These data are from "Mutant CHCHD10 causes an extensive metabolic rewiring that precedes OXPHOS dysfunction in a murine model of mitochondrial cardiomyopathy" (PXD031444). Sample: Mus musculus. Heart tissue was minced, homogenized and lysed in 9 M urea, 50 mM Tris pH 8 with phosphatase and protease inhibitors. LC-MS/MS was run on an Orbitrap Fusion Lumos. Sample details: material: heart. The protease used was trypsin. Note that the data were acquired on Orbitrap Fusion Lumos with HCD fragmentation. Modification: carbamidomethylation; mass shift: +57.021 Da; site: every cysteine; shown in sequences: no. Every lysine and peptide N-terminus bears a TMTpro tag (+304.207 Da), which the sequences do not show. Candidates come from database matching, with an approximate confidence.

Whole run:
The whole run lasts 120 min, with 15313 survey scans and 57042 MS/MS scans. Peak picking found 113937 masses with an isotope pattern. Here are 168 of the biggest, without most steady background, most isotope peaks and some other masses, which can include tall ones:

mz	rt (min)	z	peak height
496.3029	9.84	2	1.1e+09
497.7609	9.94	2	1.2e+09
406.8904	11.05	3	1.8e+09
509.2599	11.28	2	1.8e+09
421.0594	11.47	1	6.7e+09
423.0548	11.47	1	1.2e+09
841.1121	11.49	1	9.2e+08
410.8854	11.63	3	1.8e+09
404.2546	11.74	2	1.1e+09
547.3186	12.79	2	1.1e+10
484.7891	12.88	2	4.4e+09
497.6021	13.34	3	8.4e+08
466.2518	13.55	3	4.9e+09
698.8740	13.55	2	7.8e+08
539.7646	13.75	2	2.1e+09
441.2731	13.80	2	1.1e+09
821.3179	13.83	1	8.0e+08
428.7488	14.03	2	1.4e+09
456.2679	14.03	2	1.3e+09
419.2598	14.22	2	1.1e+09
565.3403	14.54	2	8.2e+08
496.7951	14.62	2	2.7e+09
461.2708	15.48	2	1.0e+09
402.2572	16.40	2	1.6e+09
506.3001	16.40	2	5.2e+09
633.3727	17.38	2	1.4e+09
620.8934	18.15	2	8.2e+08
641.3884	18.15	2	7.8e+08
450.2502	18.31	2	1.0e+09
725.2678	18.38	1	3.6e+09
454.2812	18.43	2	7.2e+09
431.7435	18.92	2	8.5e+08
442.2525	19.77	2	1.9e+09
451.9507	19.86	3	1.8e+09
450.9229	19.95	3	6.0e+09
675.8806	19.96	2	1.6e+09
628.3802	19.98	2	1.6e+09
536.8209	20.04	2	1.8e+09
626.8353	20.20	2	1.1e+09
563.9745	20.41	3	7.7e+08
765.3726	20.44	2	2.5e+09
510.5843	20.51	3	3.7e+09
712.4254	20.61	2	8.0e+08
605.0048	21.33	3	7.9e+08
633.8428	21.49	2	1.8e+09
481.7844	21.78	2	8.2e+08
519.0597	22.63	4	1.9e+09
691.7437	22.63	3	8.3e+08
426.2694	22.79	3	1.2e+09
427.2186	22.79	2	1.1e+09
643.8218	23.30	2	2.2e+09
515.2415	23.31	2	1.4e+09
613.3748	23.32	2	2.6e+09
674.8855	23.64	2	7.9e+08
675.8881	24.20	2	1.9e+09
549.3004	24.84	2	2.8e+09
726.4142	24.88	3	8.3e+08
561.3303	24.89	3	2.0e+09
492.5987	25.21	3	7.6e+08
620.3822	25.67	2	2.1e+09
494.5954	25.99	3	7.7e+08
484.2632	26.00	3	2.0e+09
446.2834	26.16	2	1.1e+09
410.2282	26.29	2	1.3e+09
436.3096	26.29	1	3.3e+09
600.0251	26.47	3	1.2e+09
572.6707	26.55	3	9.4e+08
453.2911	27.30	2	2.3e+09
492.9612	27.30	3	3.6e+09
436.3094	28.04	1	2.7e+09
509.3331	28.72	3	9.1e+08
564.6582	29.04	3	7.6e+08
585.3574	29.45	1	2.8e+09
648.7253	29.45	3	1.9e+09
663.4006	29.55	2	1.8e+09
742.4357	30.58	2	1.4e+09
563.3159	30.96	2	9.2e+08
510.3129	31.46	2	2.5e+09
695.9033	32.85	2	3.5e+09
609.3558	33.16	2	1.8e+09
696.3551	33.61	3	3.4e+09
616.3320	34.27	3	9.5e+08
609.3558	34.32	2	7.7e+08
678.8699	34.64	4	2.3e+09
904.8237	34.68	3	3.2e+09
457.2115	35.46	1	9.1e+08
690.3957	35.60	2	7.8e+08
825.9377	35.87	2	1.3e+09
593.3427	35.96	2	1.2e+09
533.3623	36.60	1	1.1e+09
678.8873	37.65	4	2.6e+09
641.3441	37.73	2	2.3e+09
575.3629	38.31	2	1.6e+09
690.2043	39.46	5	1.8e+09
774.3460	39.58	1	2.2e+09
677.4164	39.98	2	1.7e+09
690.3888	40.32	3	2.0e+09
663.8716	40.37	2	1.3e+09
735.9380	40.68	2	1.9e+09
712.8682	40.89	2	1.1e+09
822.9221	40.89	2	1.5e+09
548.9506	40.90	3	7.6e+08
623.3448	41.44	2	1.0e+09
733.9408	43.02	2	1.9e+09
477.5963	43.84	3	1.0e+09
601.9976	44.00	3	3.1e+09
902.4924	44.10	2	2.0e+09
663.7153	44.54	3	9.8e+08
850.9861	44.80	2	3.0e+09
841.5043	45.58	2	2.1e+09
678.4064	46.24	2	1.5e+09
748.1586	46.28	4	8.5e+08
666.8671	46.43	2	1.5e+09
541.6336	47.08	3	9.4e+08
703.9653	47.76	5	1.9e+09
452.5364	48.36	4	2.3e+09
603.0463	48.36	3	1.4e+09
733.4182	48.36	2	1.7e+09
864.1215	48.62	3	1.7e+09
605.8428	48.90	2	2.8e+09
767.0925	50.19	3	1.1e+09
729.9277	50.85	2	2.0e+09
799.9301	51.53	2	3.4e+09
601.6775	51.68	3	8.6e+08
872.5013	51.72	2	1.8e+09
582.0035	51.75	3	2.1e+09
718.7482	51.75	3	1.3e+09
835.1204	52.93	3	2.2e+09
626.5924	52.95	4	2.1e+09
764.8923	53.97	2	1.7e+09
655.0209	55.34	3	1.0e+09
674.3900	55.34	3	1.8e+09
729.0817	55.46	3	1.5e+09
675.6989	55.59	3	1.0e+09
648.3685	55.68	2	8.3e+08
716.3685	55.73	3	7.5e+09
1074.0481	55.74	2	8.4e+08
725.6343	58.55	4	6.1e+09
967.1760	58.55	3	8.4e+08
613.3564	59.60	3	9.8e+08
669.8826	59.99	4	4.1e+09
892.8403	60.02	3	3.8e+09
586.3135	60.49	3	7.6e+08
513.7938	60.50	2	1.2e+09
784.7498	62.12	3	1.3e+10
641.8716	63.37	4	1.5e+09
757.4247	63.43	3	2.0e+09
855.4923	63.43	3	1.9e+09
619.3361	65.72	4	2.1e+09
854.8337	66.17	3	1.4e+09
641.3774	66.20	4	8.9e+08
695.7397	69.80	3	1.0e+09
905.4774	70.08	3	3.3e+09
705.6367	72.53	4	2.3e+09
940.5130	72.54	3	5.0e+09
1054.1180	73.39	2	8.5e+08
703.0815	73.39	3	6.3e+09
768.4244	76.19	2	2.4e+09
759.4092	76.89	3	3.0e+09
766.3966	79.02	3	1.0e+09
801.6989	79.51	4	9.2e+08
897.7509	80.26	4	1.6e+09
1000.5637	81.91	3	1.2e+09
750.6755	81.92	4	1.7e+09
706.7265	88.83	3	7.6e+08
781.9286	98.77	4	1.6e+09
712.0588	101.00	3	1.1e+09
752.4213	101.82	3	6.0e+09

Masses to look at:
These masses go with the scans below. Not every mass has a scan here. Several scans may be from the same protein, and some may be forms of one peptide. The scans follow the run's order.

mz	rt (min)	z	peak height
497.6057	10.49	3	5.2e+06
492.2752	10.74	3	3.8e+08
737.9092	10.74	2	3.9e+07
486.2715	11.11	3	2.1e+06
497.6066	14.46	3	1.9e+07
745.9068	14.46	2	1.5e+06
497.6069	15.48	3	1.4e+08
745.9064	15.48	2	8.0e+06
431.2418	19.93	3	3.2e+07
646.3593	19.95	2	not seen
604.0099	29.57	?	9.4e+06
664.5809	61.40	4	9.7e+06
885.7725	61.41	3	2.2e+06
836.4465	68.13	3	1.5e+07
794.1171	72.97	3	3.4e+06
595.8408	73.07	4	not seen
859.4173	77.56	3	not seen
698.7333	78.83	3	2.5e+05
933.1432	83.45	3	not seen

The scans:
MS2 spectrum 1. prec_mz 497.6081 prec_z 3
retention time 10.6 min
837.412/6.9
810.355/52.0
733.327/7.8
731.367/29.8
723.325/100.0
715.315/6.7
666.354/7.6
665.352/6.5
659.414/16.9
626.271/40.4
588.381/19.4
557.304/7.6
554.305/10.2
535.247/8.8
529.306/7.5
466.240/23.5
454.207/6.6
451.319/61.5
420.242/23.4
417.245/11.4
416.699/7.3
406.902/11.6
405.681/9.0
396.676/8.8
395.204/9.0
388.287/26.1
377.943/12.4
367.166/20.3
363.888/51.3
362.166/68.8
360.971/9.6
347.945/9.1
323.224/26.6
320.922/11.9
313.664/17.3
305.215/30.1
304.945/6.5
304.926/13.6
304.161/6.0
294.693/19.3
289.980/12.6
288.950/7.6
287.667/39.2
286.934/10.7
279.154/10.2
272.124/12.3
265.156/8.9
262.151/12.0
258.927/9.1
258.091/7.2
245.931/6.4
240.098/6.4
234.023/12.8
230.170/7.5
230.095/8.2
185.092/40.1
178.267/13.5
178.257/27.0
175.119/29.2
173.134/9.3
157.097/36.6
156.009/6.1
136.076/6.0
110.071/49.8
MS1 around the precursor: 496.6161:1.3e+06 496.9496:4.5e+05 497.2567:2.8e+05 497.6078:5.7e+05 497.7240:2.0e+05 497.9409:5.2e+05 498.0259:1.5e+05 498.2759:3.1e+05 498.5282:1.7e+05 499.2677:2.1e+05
Fragment annotation: 451.319 (y1 +K), 588.381 (y2 +H), 294.693 (y2^2), 659.414 (y3 +A), 420.242 (b1 +D), 733.327 (b3 +H[+15.9949]C), 367.166 (b3^2), 416.699 (b4^2 +V), 715.315 (b3-18), 110.071 (imm. H), 305.215 (whole tag)
Assignment: DH[+15.9949]CVAHK (tentative)

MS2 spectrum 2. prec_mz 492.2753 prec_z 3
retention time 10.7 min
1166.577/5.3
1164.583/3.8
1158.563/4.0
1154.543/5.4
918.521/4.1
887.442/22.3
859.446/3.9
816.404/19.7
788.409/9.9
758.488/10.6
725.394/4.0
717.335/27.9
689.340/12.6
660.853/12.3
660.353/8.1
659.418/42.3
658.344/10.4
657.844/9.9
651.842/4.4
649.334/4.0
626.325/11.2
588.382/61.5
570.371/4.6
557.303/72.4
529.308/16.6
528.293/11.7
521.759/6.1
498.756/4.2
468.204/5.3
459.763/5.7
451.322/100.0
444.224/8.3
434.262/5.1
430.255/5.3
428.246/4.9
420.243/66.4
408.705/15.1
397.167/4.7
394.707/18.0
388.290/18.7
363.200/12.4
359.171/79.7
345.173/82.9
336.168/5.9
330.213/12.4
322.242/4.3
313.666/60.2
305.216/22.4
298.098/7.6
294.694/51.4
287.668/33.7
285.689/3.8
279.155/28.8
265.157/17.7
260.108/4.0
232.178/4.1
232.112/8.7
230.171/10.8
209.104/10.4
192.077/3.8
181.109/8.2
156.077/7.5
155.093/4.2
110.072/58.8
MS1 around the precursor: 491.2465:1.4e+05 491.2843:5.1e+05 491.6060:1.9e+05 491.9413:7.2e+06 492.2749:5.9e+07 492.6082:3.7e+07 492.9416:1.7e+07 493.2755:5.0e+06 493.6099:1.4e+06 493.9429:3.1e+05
Fragment annotation: 451.322 (y1 +K), 588.382 (y2 +H), 294.694 (y2^2), 659.418 (y3 +A), 330.213 (y3^2), 758.488 (y4 +V), 918.521 (y5 +C), 459.763 (y5^2), 528.293 (y6^2 +H), 420.243 (b1 +D), 557.303 (b2 +H), 279.155 (b2^2), 717.335 (b3 +C), 359.171 (b3^2), 816.404 (b4 +V), 408.705 (b4^2), 887.442 (b5 +A), 444.224 (b5^2), 570.371 (y2-18), 529.308 (a2), 689.340 (a3), 788.409 (a4), 859.446 (a5), 181.109 (int(AH-28)), 209.104 (int(AH)), 232.112 (int(CV-28)), 260.108 (int(CV)), 298.098 (int(HC)), 397.167 (int(HCV)), 468.204 (int(HCVA)), 110.072 (imm. H), 305.216 (whole tag)
Assignment: DHCVAHK (firm)

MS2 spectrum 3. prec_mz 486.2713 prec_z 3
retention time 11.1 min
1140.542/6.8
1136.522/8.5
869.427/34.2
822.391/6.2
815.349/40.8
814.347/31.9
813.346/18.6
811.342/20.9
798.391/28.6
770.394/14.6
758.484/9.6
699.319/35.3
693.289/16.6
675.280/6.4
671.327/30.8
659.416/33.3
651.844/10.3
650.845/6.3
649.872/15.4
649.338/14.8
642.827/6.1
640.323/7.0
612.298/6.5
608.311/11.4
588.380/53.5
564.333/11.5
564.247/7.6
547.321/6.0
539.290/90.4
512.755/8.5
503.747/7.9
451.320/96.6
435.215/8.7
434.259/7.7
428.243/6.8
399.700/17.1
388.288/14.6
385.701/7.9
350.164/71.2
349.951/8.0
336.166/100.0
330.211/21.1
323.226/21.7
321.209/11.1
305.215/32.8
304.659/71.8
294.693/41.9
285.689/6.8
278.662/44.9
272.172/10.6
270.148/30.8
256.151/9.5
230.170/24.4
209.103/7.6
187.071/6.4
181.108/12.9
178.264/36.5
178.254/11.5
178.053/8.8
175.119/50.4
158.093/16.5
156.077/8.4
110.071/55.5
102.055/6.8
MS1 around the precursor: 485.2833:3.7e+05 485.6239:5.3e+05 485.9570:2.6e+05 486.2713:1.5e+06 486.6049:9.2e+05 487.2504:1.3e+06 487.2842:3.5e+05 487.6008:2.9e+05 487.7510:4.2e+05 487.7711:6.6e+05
Relative to scan 2, the neutral mass is about 18.01 Da lighter. Recurring here: that scan's y1, y2, y2^2, y3, y3^2 and y4. Shifted by that mass, divided by the ion's charge: scan 2's b2 to 539.290, b2^2 to 270.148, b3 to 699.319, b3^2 to 350.164, b4 to 798.391.
Fragment annotation: 451.320 (y1 +K), 588.380 (y2 +H), 294.693 (y2^2), 659.416 (y3 +A), 330.211 (y3^2), 758.484 (y4 +V), 539.290 (b2 +D[-18.0106]H), 270.148 (b2^2), 699.319 (b3 +C), 350.164 (b3^2), 798.391 (b4 +V), 399.700 (b4^2), 869.427 (b5 +A), 435.215 (b5^2), 503.747 (b6^2 +H), 671.327 (a3), 770.394 (a4), 181.108 (int(AH-28)), 209.103 (int(AH)), 110.071 (imm. H), 305.215 (whole tag)
Assignment: D[-18.0106]HCVAHK (good)

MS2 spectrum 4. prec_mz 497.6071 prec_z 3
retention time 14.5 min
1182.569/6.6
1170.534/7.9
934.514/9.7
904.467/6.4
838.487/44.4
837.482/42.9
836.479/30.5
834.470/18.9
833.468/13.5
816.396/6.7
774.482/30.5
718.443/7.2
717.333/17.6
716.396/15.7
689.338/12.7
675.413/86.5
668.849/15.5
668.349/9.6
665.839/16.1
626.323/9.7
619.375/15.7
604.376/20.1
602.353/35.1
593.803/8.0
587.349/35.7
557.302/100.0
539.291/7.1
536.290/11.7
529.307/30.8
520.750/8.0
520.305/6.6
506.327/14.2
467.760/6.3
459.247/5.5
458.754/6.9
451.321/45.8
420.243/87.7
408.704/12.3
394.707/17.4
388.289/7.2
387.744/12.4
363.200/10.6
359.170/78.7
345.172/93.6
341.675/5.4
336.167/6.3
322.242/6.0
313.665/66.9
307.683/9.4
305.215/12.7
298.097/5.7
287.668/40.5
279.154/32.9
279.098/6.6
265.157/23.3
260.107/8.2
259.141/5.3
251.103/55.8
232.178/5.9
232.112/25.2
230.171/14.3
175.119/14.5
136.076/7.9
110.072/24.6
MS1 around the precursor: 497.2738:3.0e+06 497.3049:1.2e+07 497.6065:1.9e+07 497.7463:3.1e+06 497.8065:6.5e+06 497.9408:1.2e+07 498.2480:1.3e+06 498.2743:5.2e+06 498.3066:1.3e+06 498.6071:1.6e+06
Compared with scan 2, this peptide measures about 16.00 Da heavier. Shared peaks include scan 2's b1, b2, b2^2, b3, b3^2, b4, b4^2 and y1. Shifted by that mass, divided by the ion's charge: scan 2's y2 to 604.376, y3 to 675.413, y4 to 774.482, y5 to 934.514, y5^2 to 467.760.
Fragment annotation: 451.321 (y1 +K), 604.376 (y2 +H[+15.9949]), 675.413 (y3 +A), 774.482 (y4 +V), 387.744 (y4^2), 934.514 (y5 +C), 467.760 (y5^2), 536.290 (y6^2 +H), 420.243 (b1 +D), 557.302 (b2 +H), 279.154 (b2^2), 717.333 (b3 +C), 359.170 (b3^2), 816.396 (b4 +V), 408.704 (b4^2), 520.750 (b6^2 +AH[+15.9949]), 587.349 (y2-17), 459.247 (y5-17^2), 539.291 (b2-18), 529.307 (a2), 689.338 (a3), 232.112 (int(CV-28)), 260.107 (int(CV)), 298.097 (int(HC)), 110.072 (imm. H), 305.215 (whole tag)
Assignment: DHCVAH[+15.9949]K (good)

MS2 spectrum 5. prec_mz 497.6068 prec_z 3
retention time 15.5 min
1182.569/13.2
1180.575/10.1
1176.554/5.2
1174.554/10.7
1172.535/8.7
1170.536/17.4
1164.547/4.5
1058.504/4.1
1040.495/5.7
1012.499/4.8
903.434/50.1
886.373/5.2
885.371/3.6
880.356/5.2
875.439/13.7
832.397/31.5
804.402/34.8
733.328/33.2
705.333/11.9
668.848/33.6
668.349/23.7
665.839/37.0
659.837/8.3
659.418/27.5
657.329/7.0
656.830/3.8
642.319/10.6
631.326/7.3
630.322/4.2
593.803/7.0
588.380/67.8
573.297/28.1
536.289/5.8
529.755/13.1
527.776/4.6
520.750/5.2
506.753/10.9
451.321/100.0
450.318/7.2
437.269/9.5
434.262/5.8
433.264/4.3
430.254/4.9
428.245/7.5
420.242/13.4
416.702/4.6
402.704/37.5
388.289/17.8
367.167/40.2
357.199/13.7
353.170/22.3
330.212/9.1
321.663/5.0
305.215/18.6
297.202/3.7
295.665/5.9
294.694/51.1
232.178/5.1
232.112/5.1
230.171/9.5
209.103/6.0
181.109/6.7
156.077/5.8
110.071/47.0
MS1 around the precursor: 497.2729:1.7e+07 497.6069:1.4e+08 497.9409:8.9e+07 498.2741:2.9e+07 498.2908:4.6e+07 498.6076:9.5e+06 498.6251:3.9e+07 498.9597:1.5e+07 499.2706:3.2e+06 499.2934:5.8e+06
The same precursor as scan 4. A modification may sit on another residue here, which would move the fragments between the two sites. Recurring here: scan 4's b1, b6^2, y1 and y6^2.
Fragment annotation: 451.321 (y1 +K), 588.380 (y2 +H), 294.694 (y2^2), 659.418 (y3 +A), 330.212 (y3^2), 536.289 (y6^2 +H[+15.9949]CV), 420.242 (b1 +D), 573.297 (b2 +H[+15.9949]), 733.328 (b3 +C), 367.167 (b3^2), 832.397 (b4 +V), 416.702 (b4^2), 903.434 (b5 +A), 1040.495 (b6 +H), 520.750 (b6^2), 527.776 (y6-17^2), 705.333 (a3), 804.402 (a4), 875.439 (a5), 1012.499 (a6), 181.109 (int(AH-28)), 209.103 (int(AH)), 110.071 (imm. H), 305.215 (whole tag)
Assignment: DH[+15.9949]CVAHK (good)

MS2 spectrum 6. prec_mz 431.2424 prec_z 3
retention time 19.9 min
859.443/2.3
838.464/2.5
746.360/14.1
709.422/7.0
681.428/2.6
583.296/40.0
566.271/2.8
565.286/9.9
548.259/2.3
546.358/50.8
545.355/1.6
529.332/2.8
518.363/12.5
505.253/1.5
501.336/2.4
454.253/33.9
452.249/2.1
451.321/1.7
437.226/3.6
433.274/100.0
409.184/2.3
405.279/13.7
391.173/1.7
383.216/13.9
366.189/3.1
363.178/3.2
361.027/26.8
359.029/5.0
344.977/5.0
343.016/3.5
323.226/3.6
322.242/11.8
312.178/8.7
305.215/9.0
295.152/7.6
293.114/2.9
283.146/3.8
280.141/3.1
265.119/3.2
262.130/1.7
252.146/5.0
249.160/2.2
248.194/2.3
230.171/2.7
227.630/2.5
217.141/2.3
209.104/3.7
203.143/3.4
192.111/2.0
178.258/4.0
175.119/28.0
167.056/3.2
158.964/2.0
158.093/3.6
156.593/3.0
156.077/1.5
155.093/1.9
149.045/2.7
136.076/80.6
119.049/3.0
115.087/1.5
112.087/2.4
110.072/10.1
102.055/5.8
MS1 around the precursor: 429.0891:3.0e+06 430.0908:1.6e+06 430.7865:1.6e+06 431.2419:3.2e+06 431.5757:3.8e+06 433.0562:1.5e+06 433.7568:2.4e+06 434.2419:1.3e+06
Fragment annotation: 175.119 (y1 +R), 312.178 (y2 +H), 156.593 (y2^2), 383.216 (y3 +A), 192.111 (y3^2), 454.253 (y4 +A), 227.630 (y4^2), 583.296 (y5 +E), 746.360 (y6 +Y), 859.443 (y7 +L), 433.274 (b1 +Q), 546.358 (b2 +L), 709.422 (b3 +Y), 838.464 (b4 +E), 158.093 (y1-17), 295.152 (y2-17), 366.189 (y3-17), 437.226 (y4-17), 565.286 (y5-18), 566.271 (y5-17), 283.146 (y5-18^2), 529.332 (b2-17), 405.279 (a1), 518.363 (a2), 681.428 (a3), 209.104 (int(AH)), 265.119 (int(YE-28)), 280.141 (int(AAH)), 293.114 (int(YE)), 409.184 (int(EAAH)), 102.055 (imm. E), 110.072 (imm. H), 112.087 (imm. R-17), 136.076 (imm. Y), 305.215 (whole tag)
Assignment: QLYEAAHR (firm)

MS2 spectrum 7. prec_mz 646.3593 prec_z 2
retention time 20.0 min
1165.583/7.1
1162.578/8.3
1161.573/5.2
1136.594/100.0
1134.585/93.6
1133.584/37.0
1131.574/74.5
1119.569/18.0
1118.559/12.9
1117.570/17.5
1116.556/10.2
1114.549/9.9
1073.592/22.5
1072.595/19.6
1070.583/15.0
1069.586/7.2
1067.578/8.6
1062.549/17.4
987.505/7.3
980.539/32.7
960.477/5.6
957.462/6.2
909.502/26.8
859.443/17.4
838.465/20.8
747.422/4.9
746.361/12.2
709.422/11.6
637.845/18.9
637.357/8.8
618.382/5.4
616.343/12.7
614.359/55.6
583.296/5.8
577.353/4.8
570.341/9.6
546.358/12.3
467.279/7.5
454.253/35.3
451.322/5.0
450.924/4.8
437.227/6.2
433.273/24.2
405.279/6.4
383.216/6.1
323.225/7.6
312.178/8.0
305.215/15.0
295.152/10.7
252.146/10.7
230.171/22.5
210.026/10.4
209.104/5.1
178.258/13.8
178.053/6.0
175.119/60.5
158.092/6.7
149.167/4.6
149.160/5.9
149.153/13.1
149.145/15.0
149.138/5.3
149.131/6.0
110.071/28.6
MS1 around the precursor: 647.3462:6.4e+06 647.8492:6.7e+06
Same neutral mass as scan 6, at another charge and at about the same time. The peaks in common include that scan's b4, y1, y2, y3, y4, y5, y6 and y7.
Fragment annotation: 175.119 (y1 +R), 312.178 (y2 +H), 383.216 (y3 +A), 454.253 (y4 +A), 583.296 (y5 +E), 746.361 (y6 +Y), 859.443 (y7 +L), 433.273 (b1 +Q), 546.358 (b2 +L), 709.422 (b3 +Y), 838.465 (b4 +E), 909.502 (b5 +A), 980.539 (b6 +A), 158.092 (y1-17), 295.152 (y2-17), 437.227 (y4-17), 405.279 (a1), 637.357 (parent-18^2), 637.845 (parent-17^2), 110.071 (imm. H), 305.215 (whole tag)
Assignment: QLYEAAHR (firm)

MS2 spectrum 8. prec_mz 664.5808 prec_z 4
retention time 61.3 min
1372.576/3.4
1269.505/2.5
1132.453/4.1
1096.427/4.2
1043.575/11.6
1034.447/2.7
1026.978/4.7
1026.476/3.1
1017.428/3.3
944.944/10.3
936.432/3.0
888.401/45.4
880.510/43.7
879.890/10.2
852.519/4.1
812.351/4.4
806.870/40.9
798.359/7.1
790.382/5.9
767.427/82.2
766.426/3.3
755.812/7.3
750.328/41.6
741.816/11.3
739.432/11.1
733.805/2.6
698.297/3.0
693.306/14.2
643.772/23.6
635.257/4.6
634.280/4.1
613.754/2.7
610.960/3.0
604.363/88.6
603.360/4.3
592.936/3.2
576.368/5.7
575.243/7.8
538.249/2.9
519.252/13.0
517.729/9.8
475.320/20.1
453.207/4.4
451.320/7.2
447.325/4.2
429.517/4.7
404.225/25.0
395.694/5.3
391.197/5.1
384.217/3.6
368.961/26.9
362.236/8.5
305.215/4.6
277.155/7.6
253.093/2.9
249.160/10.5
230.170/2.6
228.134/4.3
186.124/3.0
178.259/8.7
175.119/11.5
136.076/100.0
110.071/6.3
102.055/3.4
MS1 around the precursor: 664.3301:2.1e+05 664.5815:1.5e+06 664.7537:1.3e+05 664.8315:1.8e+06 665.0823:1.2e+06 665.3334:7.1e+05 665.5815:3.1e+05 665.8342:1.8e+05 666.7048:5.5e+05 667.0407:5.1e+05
Fragment annotation: 175.119 (y1 +R), 404.225 (y3 +QT), 519.252 (y4 +D), 634.280 (y5 +D), 790.382 (y6 +R), 395.694 (y6^2), 453.207 (y7^2 +D), 1034.447 (y8 +E), 517.729 (y8^2), 575.243 (y9^2 +D), 643.772 (y10^2 +H), 429.517 (y10^3), 693.306 (y11^2 +V), 750.328 (y12^2 +N), 806.870 (y13^2 +L), 538.249 (y13^3), 888.401 (y14^2 +Y), 944.944 (y15^2 +L), 1026.476 (y16^2 +Y), 362.236 (b1 +G), 475.320 (b2 +L), 604.363 (b3 +E), 767.427 (b4 +Y), 880.510 (b5 +L), 1043.575 (b6 +Y), 1017.428 (y8-17), 1132.453 (y9-17), 1269.505 (y10-17), 635.257 (y10-17^2), 741.816 (y12-17^2), 798.359 (y13-17^2), 879.890 (y14-17^2), 936.432 (y15-17^2), 447.325 (a2), 576.368 (a3), 739.432 (a4), 852.519 (a5), 228.134 (int(LN)), 249.160 (int(YL-28)), 253.093 (int(HD)), 277.155 (int(YL)), 391.197 (int(YLN)), 102.055 (imm. E), 110.071 (imm. H), 136.076 (imm. Y), 305.215 (whole tag), 1026.978 (y16^2 isotope)
Assignment: GLEYLYLNVHDEDRDDQTR (firm)

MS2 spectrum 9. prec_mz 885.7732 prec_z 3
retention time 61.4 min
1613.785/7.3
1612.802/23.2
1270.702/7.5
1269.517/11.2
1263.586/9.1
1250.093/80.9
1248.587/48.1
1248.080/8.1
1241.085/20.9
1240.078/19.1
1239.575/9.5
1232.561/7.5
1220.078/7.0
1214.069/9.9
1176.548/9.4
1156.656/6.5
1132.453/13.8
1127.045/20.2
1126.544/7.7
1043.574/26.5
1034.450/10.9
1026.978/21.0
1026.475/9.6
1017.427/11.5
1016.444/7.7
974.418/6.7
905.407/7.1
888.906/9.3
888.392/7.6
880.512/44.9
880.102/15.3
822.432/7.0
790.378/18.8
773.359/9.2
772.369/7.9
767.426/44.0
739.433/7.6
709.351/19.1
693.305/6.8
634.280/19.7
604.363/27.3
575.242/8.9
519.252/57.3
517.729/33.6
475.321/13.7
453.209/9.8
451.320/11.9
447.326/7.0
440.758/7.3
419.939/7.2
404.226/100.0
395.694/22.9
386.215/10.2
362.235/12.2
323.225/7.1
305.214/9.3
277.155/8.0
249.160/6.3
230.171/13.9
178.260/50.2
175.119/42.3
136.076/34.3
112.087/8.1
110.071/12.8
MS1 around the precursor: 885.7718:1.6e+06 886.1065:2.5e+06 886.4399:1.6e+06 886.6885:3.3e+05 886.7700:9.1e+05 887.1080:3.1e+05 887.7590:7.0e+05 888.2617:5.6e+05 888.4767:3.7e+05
The same neutral mass as scan 8, in a different charge state and at about the same time. The peaks in common include scan 8's y6^2, y7^2, y8, y8^2, y9^2, y11^2, y14^2 and y16^2.
Fragment annotation: 175.119 (y1 +R), 404.226 (y3 +QT), 519.252 (y4 +D), 634.280 (y5 +D), 790.378 (y6 +R), 395.694 (y6^2), 905.407 (y7 +D), 453.209 (y7^2), 1034.450 (y8 +E), 517.729 (y8^2), 575.242 (y9^2 +D), 693.305 (y11^2 +VH), 888.392 (y14^2 +YLN), 1026.475 (y16^2 +YL), 362.235 (b1 +G), 475.321 (b2 +L), 604.363 (b3 +E), 767.426 (b4 +Y), 880.512 (b5 +L), 1043.574 (b6 +Y), 1156.656 (b7 +L), 1270.702 (b8 +N), 1126.544 (b16^2), 386.215 (y3-18), 772.369 (y6-18), 773.359 (y6-17), 1016.444 (y8-18), 1017.427 (y8-17), 1132.453 (y9-17), 1269.517 (y10-17), 447.326 (a2), 739.433 (a4), 880.102 (parent-17^3), 249.160 (int(YL-28)), 277.155 (int(YL)), 110.071 (imm. H), 112.087 (imm. R-17), 136.076 (imm. Y), 305.214 (whole tag), 1026.978 (y16^2 isotope), 1127.045 (b16^2 isotope)
Assignment: GLEYLYLNVHDEDRDDQTR (firm)

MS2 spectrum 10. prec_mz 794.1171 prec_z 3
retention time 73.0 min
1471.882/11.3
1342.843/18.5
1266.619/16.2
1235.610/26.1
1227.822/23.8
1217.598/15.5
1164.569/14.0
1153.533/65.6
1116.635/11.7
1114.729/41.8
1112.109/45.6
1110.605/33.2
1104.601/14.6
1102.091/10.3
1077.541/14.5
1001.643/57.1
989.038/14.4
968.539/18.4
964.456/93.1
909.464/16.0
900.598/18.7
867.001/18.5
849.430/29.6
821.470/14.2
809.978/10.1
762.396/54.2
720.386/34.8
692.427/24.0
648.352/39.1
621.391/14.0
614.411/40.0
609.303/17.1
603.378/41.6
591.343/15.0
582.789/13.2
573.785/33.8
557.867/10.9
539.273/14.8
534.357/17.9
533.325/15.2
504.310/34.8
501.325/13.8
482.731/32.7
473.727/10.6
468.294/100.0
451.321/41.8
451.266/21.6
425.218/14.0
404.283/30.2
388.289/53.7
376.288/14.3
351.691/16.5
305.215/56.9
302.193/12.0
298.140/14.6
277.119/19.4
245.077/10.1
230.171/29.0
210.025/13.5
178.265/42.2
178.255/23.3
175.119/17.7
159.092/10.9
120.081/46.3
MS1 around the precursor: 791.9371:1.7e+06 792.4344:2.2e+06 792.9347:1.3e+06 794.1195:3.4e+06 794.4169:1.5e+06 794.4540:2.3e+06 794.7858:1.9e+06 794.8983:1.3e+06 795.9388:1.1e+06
Fragment annotation: 175.119 (y1 +R), 468.294 (y4 +PPV), 900.598 (y5 +K), 1001.643 (y6 +T), 501.325 (y6^2), 1114.729 (y7 +I), 557.867 (y7^2), 1227.822 (y8 +I), 614.411 (y8^2), 1342.843 (y9 +D), 1471.882 (y10 +E), 809.978 (y11^2 +F), 867.001 (y12^2 +N), 989.038 (y14^2 +ED), 404.283 (b1 +V), 533.325 (b2 +E), 648.352 (b3 +D), 762.396 (b4 +N), 909.464 (b5 +F), 1153.533 (b7 +ED), 1266.619 (b8 +I), 451.266 (y4-17), 376.288 (a1), 245.077 (int(ED)), 277.119 (int(FE)), 534.357 (int(TK)), 120.081 (imm. F), 305.215 (whole tag)
Assignment: VEDNFEDIITKPPVR (firm)

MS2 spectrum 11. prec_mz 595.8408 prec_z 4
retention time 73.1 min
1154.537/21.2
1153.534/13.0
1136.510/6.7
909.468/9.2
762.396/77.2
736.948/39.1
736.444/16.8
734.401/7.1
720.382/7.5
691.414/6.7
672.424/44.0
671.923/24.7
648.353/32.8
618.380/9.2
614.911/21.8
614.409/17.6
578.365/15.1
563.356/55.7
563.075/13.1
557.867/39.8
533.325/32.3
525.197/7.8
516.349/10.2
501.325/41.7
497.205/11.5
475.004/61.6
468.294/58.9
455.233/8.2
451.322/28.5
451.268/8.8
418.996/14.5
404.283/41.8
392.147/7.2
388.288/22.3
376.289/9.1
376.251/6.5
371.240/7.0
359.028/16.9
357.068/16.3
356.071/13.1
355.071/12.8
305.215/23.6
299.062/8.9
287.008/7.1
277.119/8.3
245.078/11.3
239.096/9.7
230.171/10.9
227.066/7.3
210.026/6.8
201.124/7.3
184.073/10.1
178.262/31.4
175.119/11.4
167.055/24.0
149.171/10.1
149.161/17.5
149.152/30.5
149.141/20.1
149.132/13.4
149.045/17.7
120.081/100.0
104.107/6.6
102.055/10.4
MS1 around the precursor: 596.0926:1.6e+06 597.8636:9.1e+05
The same neutral mass as scan 10, in a different charge state and at about the same time. Shared peaks include scan 10's b4, b5, b7, y1, y4, y6^2, y7^2 and y8^2.
Fragment annotation: 175.119 (y1 +R), 371.240 (y3 +PV), 468.294 (y4 +P), 501.325 (y6^2 +TK), 557.867 (y7^2 +I), 614.409 (y8^2 +I), 671.923 (y9^2 +D), 736.444 (y10^2 +E), 404.283 (b1 +V), 533.325 (b2 +E), 648.353 (b3 +D), 762.396 (b4 +N), 909.468 (b5 +F), 1153.534 (b7 +ED), 451.268 (y4-17), 1136.510 (b7-17), 376.289 (a1), 734.401 (a4), 227.066 (int(ED-18)), 245.078 (int(ED)), 277.119 (int(FE)), 392.147 (int(FED)), 102.055 (imm. E), 120.081 (imm. F), 305.215 (whole tag), 614.911 (y8^2 isotope)
Assignment: VEDNFEDIITKPPVR (firm)

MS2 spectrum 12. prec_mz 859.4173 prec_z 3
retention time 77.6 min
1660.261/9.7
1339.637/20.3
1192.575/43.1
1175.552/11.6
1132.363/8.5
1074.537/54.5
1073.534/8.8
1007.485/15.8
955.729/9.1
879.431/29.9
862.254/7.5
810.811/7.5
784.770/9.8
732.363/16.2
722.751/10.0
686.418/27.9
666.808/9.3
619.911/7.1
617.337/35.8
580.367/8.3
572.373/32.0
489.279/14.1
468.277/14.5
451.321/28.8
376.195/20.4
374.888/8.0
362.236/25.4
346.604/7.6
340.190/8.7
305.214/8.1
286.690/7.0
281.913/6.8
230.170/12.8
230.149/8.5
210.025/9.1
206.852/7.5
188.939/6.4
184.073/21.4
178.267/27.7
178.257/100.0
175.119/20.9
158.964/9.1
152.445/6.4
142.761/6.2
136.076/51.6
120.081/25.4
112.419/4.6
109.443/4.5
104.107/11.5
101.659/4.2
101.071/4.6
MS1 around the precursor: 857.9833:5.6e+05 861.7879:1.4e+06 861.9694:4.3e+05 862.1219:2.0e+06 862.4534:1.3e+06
Fragment annotation: 175.119 (y1 +R), 376.195 (y3 +SN), 489.279 (y4 +L), 617.337 (y5 +Q), 732.363 (y6 +D), 879.431 (y7 +F), 1007.485 (y8 +Q), 1192.575 (y10 +GQ), 1339.637 (y11 +F), 362.236 (b1 +G), 572.373 (b3 +PL), 686.418 (b4 +N), 1074.537 (b8), 1175.552 (y10-17), 101.071 (imm. Q), 120.081 (imm. F), 136.076 (imm. Y), 305.214 (whole tag)
Assignment: GPLNGDTDYFGQQFDQLSNR (firm)

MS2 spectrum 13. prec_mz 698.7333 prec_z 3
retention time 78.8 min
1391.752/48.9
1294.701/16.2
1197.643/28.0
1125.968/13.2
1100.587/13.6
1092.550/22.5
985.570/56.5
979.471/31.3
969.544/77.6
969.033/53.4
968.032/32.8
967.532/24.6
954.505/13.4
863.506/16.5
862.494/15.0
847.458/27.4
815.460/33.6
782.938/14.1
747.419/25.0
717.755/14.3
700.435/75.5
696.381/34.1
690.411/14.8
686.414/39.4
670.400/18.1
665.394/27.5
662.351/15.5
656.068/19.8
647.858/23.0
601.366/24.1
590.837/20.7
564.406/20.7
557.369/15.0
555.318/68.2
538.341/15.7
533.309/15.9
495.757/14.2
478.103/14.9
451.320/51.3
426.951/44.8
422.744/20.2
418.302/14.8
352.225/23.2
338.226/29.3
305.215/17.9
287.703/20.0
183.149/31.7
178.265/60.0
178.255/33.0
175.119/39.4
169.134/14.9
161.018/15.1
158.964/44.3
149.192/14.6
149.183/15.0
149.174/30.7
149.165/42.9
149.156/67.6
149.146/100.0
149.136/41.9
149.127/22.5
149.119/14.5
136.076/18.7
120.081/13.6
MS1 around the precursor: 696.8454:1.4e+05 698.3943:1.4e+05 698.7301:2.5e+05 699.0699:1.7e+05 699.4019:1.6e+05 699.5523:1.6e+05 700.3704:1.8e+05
Fragment annotation: 175.119 (y1 +R), 601.366 (y5), 700.435 (y6 +V), 815.460 (y7 +D), 985.570 (y9 +AV), 1100.587 (y10 +D), 1197.643 (y11 +P), 1294.701 (y12 +P), 647.858 (y12^2), 1391.752 (y13 +P), 696.381 (y13^2), 418.302 (b1 +L), 287.703 (b2^2 +R), 352.225 (b3^2 +E), 555.318 (b7^2), 590.837 (b8^2 +A), 747.419 (b11^2 +VDV), 782.938 (b12^2 +A), 847.458 (b13^2 +E), 557.369 (b2-17), 686.414 (b3-17), 305.215 (whole tag)
Assignment: LREPPPDAVDVAELLR (firm)

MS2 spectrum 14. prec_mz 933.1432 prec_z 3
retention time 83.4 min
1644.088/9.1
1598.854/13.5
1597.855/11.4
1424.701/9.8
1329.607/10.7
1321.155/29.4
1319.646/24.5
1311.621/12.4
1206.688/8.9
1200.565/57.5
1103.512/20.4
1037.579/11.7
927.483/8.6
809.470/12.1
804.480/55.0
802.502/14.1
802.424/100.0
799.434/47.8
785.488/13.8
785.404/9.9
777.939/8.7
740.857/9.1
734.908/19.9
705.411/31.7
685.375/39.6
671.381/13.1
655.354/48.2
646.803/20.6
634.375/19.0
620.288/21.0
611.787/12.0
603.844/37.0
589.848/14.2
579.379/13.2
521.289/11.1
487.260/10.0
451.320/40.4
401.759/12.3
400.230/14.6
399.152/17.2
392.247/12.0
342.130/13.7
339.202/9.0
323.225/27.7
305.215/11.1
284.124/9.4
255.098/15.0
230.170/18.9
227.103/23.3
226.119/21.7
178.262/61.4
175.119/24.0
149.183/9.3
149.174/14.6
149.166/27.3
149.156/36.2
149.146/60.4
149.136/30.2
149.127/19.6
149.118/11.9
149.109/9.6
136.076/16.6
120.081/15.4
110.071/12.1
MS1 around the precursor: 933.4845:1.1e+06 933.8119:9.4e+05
Fragment annotation: 175.119 (y1 +R), 400.230 (y3 +PQ), 487.260 (y4 +S), 655.354 (y6 +PA), 802.424 (y7 +F), 1103.512 (y10 +GED), 1200.565 (y11 +P), 1329.607 (y12 +E), 401.759 (b4^2), 1206.688 (b7 +FQE), 603.844 (b7^2), 685.375 (b8^2 +Y), 734.908 (b9^2 +V), 1597.855 (b10 +E), 799.434 (b10^2), 785.488 (b4-17), 284.124 (int(EPG)), 399.152 (int(PGED)), 120.081 (imm. F), 136.076 (imm. Y), 305.215 (whole tag), 1598.854 (b10 isotope)
Assignment: LIRDFQEYVEPGEDFPASPQR (firm)

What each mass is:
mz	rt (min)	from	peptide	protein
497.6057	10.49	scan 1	DH[+15.9949]CVAHK (only a guess)	Uqcrh, if the peptide is right
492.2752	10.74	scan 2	DHCVAHK	Uqcrh
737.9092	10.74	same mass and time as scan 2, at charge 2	DHCVAHK	Uqcrh
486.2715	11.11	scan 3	D[-18.0106]HCVAHK	Uqcrh
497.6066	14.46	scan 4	DHCVAH[+15.9949]K	Uqcrh
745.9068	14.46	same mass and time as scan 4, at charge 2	DHCVAH[+15.9949]K	Uqcrh
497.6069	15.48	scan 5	DH[+15.9949]CVAHK	Uqcrh
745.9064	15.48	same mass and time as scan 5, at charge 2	DH[+15.9949]CVAHK	Uqcrh
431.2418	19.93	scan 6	QLYEAAHR	Mcat
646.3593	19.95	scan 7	QLYEAAHR	Mcat
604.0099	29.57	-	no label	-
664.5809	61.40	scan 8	GLEYLYLNVHDEDRDDQTR	Dync1li1
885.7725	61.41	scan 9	GLEYLYLNVHDEDRDDQTR	Dync1li1
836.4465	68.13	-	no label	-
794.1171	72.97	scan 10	VEDNFEDIITKPPVR	Dync1li1
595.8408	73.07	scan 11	VEDNFEDIITKPPVR	Dync1li1
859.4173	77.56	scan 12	GPLNGDTDYFGQQFDQLSNR	Dab2
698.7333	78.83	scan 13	LREPPPDAVDVAELLR	Mcat
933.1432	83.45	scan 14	LIRDFQEYVEPGEDFPASPQR	Dync1li1

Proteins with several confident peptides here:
- Scans 6, 7 and 13: 2 peptides of Malonyl-CoA-acyl carrier protein transacylase, mitochondrial (Mcat, Q8R3F5). These scans cover residues 23-38 and 87-94 of its 381 residues.
- Scans 8, 9, 10, 11 and 14: 3 peptides of Cytoplasmic dynein 1 light intermediate chain 1 (Dync1li1, Q8R1Q8). These scans cover residues 98-116, 190-210 and 345-359 of its 523 residues.